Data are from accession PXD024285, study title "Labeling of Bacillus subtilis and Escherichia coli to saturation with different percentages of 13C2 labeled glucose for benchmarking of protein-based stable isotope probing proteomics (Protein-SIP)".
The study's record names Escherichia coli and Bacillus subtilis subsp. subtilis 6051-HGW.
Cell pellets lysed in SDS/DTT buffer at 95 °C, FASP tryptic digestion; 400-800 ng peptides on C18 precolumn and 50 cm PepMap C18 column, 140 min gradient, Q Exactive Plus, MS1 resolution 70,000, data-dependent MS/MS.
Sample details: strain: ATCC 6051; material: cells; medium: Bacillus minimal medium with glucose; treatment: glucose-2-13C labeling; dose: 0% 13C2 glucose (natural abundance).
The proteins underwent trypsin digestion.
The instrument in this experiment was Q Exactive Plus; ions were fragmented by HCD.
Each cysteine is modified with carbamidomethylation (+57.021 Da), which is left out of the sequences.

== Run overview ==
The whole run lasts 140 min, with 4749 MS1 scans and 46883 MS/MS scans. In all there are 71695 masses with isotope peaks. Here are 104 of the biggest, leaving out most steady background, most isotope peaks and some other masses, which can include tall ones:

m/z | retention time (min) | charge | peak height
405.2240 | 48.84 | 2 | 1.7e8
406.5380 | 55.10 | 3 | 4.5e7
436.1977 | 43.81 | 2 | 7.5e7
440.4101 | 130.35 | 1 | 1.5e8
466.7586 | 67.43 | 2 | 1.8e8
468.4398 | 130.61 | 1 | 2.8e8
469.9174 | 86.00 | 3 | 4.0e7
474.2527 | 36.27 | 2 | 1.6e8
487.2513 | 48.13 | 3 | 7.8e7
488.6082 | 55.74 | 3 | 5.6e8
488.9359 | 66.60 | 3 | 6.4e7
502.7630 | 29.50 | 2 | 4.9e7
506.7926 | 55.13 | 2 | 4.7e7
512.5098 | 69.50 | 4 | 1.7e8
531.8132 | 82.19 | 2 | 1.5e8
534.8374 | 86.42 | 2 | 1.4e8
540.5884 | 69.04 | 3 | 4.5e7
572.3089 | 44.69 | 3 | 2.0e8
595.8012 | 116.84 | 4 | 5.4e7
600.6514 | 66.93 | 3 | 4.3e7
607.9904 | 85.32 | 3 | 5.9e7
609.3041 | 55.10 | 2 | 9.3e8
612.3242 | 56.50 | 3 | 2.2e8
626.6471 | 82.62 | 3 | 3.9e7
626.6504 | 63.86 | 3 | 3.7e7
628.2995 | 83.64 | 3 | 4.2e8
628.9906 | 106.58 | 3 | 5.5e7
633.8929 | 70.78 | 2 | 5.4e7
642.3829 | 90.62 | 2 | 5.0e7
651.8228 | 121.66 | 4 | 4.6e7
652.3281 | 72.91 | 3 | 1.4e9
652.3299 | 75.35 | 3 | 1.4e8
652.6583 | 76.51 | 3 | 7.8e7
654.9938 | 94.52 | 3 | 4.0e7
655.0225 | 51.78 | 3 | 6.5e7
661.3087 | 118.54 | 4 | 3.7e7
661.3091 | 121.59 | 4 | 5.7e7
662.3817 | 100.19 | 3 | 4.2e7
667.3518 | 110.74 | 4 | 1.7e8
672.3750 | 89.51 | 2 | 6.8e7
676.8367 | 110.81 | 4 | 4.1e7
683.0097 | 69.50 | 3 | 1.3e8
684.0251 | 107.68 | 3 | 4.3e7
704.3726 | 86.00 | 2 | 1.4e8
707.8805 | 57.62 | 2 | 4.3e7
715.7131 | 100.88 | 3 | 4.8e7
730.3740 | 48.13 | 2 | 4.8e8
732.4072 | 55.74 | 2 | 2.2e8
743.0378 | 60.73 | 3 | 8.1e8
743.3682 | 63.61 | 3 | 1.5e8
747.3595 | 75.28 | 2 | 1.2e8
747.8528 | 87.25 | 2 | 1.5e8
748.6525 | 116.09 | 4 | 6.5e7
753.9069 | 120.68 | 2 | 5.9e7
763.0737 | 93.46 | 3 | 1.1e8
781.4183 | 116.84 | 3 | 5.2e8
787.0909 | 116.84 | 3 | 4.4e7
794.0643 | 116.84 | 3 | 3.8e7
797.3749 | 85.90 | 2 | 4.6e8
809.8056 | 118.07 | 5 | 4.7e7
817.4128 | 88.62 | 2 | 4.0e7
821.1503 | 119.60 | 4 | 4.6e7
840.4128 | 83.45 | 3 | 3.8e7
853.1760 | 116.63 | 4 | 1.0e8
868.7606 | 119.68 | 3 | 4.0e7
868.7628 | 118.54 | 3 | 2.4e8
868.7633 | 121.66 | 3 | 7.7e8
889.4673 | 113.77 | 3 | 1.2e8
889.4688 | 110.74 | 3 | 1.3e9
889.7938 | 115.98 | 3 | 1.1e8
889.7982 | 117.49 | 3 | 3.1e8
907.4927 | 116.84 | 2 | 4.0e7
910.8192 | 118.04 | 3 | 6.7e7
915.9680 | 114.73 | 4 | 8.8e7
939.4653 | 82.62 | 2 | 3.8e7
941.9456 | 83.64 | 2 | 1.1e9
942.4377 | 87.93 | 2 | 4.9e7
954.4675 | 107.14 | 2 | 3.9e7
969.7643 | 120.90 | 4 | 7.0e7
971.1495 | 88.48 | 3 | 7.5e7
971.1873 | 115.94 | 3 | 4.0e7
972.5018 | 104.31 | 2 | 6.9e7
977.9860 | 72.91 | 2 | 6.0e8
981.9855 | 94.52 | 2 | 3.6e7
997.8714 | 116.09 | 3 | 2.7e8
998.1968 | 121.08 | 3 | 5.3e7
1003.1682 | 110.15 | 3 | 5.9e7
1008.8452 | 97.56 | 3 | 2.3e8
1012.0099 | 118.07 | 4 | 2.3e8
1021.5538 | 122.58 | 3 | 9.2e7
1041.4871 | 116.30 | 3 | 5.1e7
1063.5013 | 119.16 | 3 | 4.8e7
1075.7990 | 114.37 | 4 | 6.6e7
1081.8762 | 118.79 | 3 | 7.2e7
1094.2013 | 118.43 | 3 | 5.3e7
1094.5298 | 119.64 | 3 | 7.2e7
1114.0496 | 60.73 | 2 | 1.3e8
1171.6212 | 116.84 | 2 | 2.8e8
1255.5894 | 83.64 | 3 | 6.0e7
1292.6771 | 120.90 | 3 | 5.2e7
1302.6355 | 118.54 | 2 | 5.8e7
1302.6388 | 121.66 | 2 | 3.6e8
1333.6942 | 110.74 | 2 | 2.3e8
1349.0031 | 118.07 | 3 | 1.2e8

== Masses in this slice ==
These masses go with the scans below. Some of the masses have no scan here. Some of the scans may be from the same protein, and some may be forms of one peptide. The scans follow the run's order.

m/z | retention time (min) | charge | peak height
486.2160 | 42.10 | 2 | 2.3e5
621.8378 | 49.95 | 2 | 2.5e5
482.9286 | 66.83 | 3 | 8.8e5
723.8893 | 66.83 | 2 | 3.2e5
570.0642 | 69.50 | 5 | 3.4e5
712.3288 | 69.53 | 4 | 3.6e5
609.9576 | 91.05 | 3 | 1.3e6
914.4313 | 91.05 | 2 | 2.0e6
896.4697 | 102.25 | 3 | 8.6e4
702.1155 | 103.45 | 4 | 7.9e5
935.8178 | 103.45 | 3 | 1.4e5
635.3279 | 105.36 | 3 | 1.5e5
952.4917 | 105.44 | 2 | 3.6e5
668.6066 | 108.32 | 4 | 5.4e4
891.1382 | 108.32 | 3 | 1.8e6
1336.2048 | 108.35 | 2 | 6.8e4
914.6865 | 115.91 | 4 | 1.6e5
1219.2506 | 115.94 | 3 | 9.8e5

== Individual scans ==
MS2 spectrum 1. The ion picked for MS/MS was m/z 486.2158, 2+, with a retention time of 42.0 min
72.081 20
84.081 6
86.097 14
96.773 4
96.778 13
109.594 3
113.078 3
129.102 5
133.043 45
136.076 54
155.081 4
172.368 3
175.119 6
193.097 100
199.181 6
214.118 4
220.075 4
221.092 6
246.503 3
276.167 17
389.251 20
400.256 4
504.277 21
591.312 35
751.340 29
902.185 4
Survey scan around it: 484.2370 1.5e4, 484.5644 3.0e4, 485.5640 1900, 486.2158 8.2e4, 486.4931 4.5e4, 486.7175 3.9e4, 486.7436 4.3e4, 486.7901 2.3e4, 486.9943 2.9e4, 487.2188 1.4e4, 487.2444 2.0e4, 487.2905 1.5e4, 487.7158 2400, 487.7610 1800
Likeliest peptide: GYCSDITR, 99%
Source protein: Uncharacterized peptidase YqhT (yqhT, P54518) (or a close relative)
Labelled peaks: 86.097 (L/I immonium), 133.043 (C(cam) immonium), 136.076 (Y immonium), 175.119 (y1), 193.097 (a2), 221.092 (b2), 276.167 (y2), 389.251 (y3), 504.277 (y4), 591.312 (y5), 751.340 (y6)

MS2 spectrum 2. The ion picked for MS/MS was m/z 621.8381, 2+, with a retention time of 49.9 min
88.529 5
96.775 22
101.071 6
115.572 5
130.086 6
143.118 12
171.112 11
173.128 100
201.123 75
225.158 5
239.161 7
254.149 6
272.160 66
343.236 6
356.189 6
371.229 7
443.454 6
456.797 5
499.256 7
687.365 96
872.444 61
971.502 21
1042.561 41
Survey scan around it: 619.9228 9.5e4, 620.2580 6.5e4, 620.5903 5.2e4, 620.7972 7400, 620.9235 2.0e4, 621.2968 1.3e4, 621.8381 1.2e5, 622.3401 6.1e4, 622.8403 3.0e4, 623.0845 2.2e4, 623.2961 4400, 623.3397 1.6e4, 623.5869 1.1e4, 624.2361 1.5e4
Likeliest peptide: TVAVGQPSDQLK, 90%
Source protein: Uncharacterized peptidase YqhT (yqhT, P54518)
Labelled peaks: 101.071 (Q immonium), 130.086 (y1-NH3), 143.118 (int(VA-CO)), 171.112 (int(VA)), 173.128 (a2), 201.123 (b2), 254.149 (b3-H2O), 272.160 (b3), 356.189 (int(AVGQ)), 371.229 (b4), 687.365 (y6), 872.444 (y8), 971.502 (y9), 1042.561 (y10)

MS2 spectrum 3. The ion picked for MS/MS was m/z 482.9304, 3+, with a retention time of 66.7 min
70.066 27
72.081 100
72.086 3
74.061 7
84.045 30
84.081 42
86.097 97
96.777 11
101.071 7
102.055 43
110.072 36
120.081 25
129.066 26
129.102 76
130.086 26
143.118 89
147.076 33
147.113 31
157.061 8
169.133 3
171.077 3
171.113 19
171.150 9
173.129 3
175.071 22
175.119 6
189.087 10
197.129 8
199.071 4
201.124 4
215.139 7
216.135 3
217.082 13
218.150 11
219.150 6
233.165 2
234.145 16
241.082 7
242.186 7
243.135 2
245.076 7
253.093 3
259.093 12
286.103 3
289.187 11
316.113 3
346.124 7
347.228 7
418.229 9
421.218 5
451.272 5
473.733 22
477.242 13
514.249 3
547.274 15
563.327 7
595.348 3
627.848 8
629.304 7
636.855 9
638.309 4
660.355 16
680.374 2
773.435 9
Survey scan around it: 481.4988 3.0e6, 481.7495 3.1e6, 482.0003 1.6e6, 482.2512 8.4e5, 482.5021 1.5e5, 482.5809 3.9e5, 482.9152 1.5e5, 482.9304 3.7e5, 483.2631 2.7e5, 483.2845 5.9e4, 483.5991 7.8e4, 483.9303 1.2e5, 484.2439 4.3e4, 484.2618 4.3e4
Likeliest peptide: SSEEIKILEEAAK, 90%
Source protein: Uncharacterized peptidase YqhT (yqhT, P54518)
Labelled peaks: 74.061 (y1^2), 84.045 (E-H2O immonium), 84.081 (K-NH3 immonium), 86.097 (L/I immonium), 102.055 (E immonium), 129.102 (y1-H2O), 130.086 (y1-NH3), 147.076 (a2), 147.113 (y1), 157.061 (b2-H2O), 175.071 (b2), 201.124 (y2-NH3), 218.150 (y2), 286.103 (b3-H2O), 289.187 (y3), 346.124 (int(SEE)), 418.229 (y4), 451.272 (y8^2), 547.274 (y5), 563.327 (y10-H2O^2), 627.848 (y11-H2O^2), 636.855 (y11^2), 660.355 (y6), 680.374 (y12^2), 773.435 (y7)

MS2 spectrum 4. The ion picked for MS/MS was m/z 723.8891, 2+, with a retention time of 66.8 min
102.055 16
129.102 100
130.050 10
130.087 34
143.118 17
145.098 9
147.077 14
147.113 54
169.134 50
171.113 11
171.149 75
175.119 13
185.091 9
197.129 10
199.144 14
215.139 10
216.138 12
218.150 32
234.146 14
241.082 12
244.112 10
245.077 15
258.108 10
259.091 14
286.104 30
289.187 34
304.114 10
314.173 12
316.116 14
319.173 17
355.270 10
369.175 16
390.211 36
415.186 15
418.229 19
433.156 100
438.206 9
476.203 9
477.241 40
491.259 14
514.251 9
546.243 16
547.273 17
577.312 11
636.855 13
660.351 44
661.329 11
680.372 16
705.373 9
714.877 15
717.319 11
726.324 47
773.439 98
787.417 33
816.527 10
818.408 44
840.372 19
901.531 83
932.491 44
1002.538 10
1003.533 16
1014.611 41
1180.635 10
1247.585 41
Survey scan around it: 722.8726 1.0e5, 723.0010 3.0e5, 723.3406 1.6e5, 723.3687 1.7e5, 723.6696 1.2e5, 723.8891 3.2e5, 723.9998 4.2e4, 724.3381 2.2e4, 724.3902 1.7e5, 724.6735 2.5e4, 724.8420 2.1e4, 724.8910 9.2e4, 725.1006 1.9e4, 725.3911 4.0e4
The same neutral mass as scan 3, in a different charge state and at about the same time. The peaks in common include scan 3's y2, y3, y4, y5, y6, y7, y11^2 and y12^2.
Likeliest peptide: SSEEIKILEEAAK, 99%
Source protein: Uncharacterized peptidase YqhT (yqhT, P54518)
Labelled peaks: 102.055 (E immonium), 129.102 (y1-H2O), 130.087 (y1-NH3), 147.077 (a2), 147.113 (y1), 218.150 (y2), 241.082 (int(EE-H2O)), 259.091 (int(EE)), 286.104 (b3-H2O), 289.187 (y3), 304.114 (b3), 355.270 (int(IKI)), 418.229 (y4), 433.156 (b4), 546.243 (b5), 547.273 (y5), 636.855 (y11^2), 660.351 (y6), 680.372 (y12^2), 714.877 (prec-H2O^2), 773.439 (y7), 787.417 (b7), 901.531 (y8), 1014.611 (y9)

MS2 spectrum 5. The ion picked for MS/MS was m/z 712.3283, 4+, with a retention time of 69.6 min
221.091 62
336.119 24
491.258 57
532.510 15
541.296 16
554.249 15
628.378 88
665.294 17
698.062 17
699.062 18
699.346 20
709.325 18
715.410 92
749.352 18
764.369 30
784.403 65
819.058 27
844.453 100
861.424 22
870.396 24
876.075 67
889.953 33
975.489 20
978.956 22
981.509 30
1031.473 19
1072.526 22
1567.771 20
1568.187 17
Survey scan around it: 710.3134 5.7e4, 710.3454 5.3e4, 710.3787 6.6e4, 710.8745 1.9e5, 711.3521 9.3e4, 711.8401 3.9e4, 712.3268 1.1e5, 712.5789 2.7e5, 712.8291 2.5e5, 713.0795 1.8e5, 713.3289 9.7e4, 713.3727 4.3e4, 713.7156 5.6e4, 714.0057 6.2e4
Likeliest peptide: GYGDYFGHSTGHGLGMEVHESPGLSVR, 90%
Source protein: Uncharacterized peptidase YqhT (yqhT, P54518)
Labelled peaks: 221.091 (b2), 336.119 (int(YGD)), 491.258 (y9^2), 628.378 (y6), 699.346 (y13^2), 715.410 (y7), 764.369 (y22^3), 784.403 (y15^2), 844.453 (y8), 876.075 (y25^3), 975.489 (y19^2), 981.509 (y9), 1072.526 (y21^2), 1567.771 (y15)

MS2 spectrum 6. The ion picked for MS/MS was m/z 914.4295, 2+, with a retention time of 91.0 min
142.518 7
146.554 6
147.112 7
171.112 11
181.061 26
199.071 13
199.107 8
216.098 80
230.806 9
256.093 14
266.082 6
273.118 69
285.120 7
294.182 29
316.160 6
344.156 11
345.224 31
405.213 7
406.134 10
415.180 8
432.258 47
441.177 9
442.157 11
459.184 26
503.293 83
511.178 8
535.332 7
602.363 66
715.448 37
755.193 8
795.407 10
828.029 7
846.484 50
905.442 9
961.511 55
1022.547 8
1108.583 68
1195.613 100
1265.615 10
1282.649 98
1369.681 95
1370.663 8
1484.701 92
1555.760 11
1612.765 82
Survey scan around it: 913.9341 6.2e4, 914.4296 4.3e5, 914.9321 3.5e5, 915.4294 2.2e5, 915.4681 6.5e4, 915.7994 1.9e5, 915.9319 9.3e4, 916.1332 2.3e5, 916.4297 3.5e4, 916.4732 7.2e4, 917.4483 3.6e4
Likeliest peptide: SQGADSSSFDMIVASGLR, 99%
Source protein: Uncharacterized peptidase YqhT (yqhT, P54518)
Labelled peaks: 171.112 (int(VA)), 199.071 (b2-NH3), 216.098 (b2), 256.093 (b3-NH3), 273.118 (b3), 316.160 (a4), 344.156 (b4), 345.224 (y3), 432.258 (y4), 441.177 (b5-H2O), 442.157 (b5-NH3), 459.184 (b5), 503.293 (y5), 602.363 (y6), 715.448 (y7), 846.484 (y8), 961.511 (y9), 1108.583 (y10), 1195.613 (y11), 1265.615 (y12-NH3), 1282.649 (y12), 1369.681 (y13), 1484.701 (y14), 1555.760 (y15), 1612.765 (y16)

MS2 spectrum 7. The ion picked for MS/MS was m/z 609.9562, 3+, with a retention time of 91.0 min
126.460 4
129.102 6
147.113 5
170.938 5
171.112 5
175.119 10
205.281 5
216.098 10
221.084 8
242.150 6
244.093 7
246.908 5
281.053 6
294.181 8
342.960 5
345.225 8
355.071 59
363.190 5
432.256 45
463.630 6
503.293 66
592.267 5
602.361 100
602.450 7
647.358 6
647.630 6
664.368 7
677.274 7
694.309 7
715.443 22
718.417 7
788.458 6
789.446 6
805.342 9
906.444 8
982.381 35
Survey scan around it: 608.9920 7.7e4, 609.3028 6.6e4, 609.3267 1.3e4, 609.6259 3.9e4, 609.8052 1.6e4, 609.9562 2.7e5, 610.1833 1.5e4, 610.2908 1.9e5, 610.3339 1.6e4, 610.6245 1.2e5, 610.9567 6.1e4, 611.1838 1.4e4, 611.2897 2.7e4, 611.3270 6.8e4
The same neutral mass as scan 6, in a different charge state and at about the same time. Recurring here: that scan's b2, y3, y4, y5, y6 and y7.
Likeliest peptide: SQGADSSSFDMIVASGLR, 90%
Source protein: Uncharacterized peptidase YqhT (yqhT, P54518)
Labelled peaks: 171.112 (int(VA)), 175.119 (y1), 216.098 (b2), 244.093 (int(GAD)), 345.225 (y3), 432.256 (y4), 503.293 (y5), 602.361 (y6), 715.443 (y7), 982.381 (b10)

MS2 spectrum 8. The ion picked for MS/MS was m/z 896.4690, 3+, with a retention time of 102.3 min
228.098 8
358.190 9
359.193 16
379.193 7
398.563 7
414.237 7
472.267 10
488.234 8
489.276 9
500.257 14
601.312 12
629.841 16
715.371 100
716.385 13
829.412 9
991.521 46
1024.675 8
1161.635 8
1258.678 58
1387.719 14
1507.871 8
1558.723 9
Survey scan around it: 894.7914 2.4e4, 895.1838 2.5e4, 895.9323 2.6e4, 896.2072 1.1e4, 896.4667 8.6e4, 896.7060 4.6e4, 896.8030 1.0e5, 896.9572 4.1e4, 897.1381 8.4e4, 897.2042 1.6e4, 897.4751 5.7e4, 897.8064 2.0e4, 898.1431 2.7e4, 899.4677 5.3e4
Likeliest peptide: SSAILEPGM[+15.9949]VVTVEPGIYIPETGGVR, 90%
Source protein: Uncharacterized peptidase YqhT (yqhT, P54518)
Labelled peaks: 228.098 (b3-H2O), 358.190 (y7^2), 359.193 (b4), 489.276 (y5), 500.257 (int(PGM[+15.9949]VV)), 601.312 (b6), 629.841 (y12^2), 715.371 (y7), 991.521 (y9), 1161.635 (y11), 1258.678 (y12), 1387.719 (y13)

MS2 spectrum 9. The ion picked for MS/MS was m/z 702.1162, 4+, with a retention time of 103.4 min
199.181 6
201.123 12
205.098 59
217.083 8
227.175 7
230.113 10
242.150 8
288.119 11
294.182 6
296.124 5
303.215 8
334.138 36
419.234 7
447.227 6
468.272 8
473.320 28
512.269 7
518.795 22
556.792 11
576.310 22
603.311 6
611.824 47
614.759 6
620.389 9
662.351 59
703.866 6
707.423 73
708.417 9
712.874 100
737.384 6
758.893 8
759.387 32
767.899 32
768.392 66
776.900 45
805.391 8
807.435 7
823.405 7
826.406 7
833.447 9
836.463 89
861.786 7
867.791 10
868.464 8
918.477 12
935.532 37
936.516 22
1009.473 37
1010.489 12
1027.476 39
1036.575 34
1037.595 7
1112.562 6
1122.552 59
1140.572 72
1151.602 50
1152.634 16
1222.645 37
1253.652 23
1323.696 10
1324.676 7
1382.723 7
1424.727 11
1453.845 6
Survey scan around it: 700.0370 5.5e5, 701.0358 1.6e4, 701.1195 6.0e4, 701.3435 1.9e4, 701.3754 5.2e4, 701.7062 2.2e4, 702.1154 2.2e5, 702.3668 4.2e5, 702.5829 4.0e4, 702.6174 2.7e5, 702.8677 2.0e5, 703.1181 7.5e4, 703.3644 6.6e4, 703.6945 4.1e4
Likeliest peptide: GFEIIEHGGSLIQTTADTVESFGIKR, 99%
Source protein: Uncharacterized peptidase YqhT (yqhT, P54518)
Labelled peaks: 199.181 (int(II-CO)), 201.123 (int(SL)), 205.098 (b2), 217.083 (int(DT)), 227.175 (int(II)), 230.113 (int(QT)), 242.150 (int(IQ)), 288.119 (int(TAD)), 303.215 (y2), 334.138 (b3), 447.227 (b4), 468.272 (y8^2), 473.320 (y4), 518.795 (y9^2), 576.310 (y10^2), 603.311 (y11-NH3^2), 611.824 (y11^2), 620.389 (y5), 662.351 (y12^2), 703.866 (y13-H2O^2), 707.423 (y6), 712.874 (y13^2), 767.899 (y14-H2O^2), 768.392 (y14-NH3^2), 776.900 (y14^2), 826.406 (b7), 833.447 (y15^2), 836.463 (y7), 867.791 (y24^3), 935.532 (y8), 1009.473 (b10-H2O), 1027.476 (b10), 1036.575 (y9), 1122.552 (b11-H2O), 1140.572 (b11), 1151.602 (y10), 1222.645 (y11), 1253.652 (b12), 1323.696 (y12), 1424.727 (y13)

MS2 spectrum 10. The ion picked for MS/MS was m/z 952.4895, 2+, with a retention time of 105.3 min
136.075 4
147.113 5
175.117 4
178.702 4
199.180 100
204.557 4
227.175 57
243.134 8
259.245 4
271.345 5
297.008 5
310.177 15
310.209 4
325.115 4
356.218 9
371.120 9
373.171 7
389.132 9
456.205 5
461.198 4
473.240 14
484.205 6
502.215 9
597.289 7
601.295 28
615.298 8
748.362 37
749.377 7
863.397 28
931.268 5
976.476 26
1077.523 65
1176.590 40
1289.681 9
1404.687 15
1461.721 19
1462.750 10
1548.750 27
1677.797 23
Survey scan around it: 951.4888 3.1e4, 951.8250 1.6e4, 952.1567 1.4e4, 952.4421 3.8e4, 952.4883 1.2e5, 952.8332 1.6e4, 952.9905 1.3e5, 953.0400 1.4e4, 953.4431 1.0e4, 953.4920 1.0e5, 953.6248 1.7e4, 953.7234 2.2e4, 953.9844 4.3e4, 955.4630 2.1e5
Likeliest peptide: LIESGDLVTLDFGAYYK, 99%
Source protein: Uncharacterized peptidase YqhT (yqhT, P54518)
Labelled peaks: 136.075 (Y immonium), 147.113 (y1), 199.180 (a2), 227.175 (b2), 243.134 (int(IE)), 310.177 (y2), 356.218 (b3), 373.171 (int(SGDL)), 389.132 (int(ESGD)), 473.240 (y3), 597.289 (b6-H2O), 601.295 (y5), 615.298 (b6), 748.362 (y6), 863.397 (y7), 976.476 (y8), 1077.523 (y9), 1176.590 (y10), 1289.681 (y11), 1461.721 (y13), 1548.750 (y14), 1677.797 (y15)

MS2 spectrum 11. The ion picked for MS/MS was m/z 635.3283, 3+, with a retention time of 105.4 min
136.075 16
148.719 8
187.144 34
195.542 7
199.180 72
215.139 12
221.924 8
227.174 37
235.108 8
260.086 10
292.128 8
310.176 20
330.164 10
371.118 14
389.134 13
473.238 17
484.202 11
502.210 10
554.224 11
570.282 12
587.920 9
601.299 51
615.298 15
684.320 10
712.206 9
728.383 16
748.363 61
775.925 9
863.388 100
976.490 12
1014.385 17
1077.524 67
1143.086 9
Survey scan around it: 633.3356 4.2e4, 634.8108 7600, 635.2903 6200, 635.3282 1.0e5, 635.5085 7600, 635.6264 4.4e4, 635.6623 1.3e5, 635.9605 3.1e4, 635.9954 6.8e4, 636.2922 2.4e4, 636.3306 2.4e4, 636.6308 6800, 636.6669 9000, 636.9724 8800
Same neutral mass as scan 10, in a different charge state and at about the same time. The peaks in common include scan 10's b6, y2, y3, y5, y6, y7, y8 and y9.
Likeliest peptide: LIESGDLVTLDFGAYYK, 99%
Source protein: Uncharacterized peptidase YqhT (yqhT, P54518)
Labelled peaks: 136.075 (Y immonium), 187.144 (int(TL-CO)), 199.180 (a2), 215.139 (int(TL)), 227.174 (b2), 235.108 (int(AY)), 260.086 (int(SGD)), 292.128 (int(GAY)), 310.176 (y2), 330.164 (int(IES)), 473.238 (y3), 601.299 (y5), 615.298 (b6), 728.383 (b7), 748.363 (y6), 863.388 (y7), 976.490 (y8), 1077.524 (y9)

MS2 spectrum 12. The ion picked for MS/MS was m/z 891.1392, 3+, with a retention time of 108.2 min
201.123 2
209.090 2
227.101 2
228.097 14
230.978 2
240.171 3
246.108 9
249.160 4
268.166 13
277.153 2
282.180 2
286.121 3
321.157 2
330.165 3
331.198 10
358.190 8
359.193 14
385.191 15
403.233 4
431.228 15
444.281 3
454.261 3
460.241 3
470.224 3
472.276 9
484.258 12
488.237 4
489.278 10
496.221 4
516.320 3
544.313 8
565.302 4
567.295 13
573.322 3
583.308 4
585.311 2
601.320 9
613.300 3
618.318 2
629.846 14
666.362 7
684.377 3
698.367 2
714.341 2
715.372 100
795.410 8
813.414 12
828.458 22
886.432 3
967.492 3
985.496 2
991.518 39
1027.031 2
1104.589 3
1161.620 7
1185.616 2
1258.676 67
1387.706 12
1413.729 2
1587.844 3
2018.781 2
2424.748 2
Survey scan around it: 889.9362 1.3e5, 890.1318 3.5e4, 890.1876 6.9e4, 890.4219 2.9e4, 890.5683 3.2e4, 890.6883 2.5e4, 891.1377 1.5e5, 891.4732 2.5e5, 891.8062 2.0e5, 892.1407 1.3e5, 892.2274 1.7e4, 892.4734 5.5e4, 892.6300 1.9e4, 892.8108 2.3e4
Relative to scan 8, this peptide measures about 15.99 Da lighter. Shared peaks include that scan's y5, y7, y7^2, y9, y11, y12, y12^2 and y13.
Likeliest peptide: SSAILEPGMVVTVEPGIYIPETGGVR, 99%
Source protein: Uncharacterized peptidase YqhT (yqhT, P54518)
Labelled peaks: 201.123 (int(VT)), 209.090 (int(EP-H2O)), 227.101 (int(EP)), 228.097 (b3-H2O), 246.108 (b3), 249.160 (int(IY-CO)), 268.166 (int(PGI)), 277.153 (int(IY)), 286.121 (int(PGM)), 330.165 (int(TVE)), 331.198 (a4), 358.190 (y7^2), 359.193 (b4), 385.191 (int(PGMV)), 431.228 (int(MVVT)), 444.281 (a5), 454.261 (b5-H2O), 472.276 (b5), 484.258 (int(PGMVV)), 489.278 (y5), 544.313 (int(PGIYI)), 573.322 (a6), 583.308 (b6-H2O), 601.320 (b6), 618.318 (y6), 629.846 (y12^2), 698.367 (b7), 715.372 (y7), 828.458 (y8), 886.432 (b9), 967.492 (b10-H2O), 985.496 (b10), 991.518 (y9), 1027.031 (y20-H2O^2), 1104.589 (y10), 1161.620 (y11), 1185.616 (b12), 1258.676 (y12), 1387.706 (y13), 1413.729 (b14), 1587.844 (y15)

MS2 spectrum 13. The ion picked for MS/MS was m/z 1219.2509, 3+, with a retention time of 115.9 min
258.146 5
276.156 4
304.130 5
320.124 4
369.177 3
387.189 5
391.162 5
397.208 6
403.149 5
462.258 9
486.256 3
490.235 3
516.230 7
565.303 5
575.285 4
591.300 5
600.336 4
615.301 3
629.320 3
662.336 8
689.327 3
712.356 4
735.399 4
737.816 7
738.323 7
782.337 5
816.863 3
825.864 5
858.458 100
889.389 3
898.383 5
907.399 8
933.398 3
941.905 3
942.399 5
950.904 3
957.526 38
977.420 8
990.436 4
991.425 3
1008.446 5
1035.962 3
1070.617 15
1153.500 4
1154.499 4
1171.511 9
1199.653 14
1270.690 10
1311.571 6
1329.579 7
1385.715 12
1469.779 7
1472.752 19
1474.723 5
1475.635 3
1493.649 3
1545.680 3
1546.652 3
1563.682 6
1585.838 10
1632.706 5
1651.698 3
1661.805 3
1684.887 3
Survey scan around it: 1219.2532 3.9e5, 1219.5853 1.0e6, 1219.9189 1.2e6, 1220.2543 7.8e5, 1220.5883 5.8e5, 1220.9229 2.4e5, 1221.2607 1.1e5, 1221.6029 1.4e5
Likeliest peptide: LGFEQNSMTYGTYASYSAVISDAELVPVAESVEK, 99%
Source protein: Uncharacterized peptidase YqhT (yqhT, P54518)
Labelled peaks: 258.146 (y2-H2O), 276.156 (y2), 387.189 (int(ISDA)), 397.208 (int(PVAE)), 403.149 (int(SDAE)), 462.258 (y4), 575.285 (b5), 591.300 (y5), 600.336 (y11^2), 662.336 (y6), 689.327 (b6), 858.458 (y8), 889.389 (b8-H2O), 907.399 (b8), 957.526 (y9), 990.436 (b9-H2O), 991.425 (b9-NH3), 1008.446 (b9), 1070.617 (y10), 1153.500 (b10-H2O), 1154.499 (b10-H2O iso1), 1171.511 (b10), 1199.653 (y11), 1270.690 (y12), 1311.571 (b12-H2O), 1329.579 (b12), 1385.715 (y13), 1472.752 (y14), 1545.680 (b14-H2O), 1546.652 (b14-NH3), 1563.682 (b14), 1585.838 (y15), 1632.706 (b15-H2O)

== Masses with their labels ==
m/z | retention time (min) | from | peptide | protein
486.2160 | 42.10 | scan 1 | GYCSDITR | yqhT (or a close relative)
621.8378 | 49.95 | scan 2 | TVAVGQPSDQLK | yqhT
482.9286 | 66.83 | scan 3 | SSEEIKILEEAAK | yqhT
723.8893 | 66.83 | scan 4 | SSEEIKILEEAAK | yqhT
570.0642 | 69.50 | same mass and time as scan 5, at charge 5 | GYGDYFGHSTGHGLGMEVHESPGLSVR | yqhT
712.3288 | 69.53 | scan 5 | GYGDYFGHSTGHGLGMEVHESPGLSVR | yqhT
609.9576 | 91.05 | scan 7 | SQGADSSSFDMIVASGLR | yqhT
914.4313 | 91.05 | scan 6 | SQGADSSSFDMIVASGLR | yqhT
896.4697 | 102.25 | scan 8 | SSAILEPGM[+15.9949]VVTVEPGIYIPETGGVR | yqhT
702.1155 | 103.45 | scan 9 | GFEIIEHGGSLIQTTADTVESFGIKR | yqhT
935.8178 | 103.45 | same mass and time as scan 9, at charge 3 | GFEIIEHGGSLIQTTADTVESFGIKR | yqhT
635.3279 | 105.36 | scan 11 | LIESGDLVTLDFGAYYK | yqhT
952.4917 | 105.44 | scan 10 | LIESGDLVTLDFGAYYK | yqhT
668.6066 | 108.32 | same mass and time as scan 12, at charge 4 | SSAILEPGMVVTVEPGIYIPETGGVR | yqhT
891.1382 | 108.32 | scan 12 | SSAILEPGMVVTVEPGIYIPETGGVR | yqhT
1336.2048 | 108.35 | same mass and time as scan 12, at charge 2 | SSAILEPGMVVTVEPGIYIPETGGVR | yqhT
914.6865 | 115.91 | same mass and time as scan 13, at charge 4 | LGFEQNSMTYGTYASYSAVISDAELVPVAESVEK | yqhT
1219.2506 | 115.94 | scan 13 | LGFEQNSMTYGTYASYSAVISDAELVPVAESVEK | yqhT

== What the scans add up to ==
- Scans 1, 2, 3, 4, 5, 6, 7, 8, 9, 10, 11, 12 and 13: 9 peptides of Uncharacterized peptidase YqhT (yqhT, P54518). These scans cover residues 64-123, 129-141, 173-190, 202-238 and 276-328 of its 353 residues. 1 of the peptides could also come from a close relative.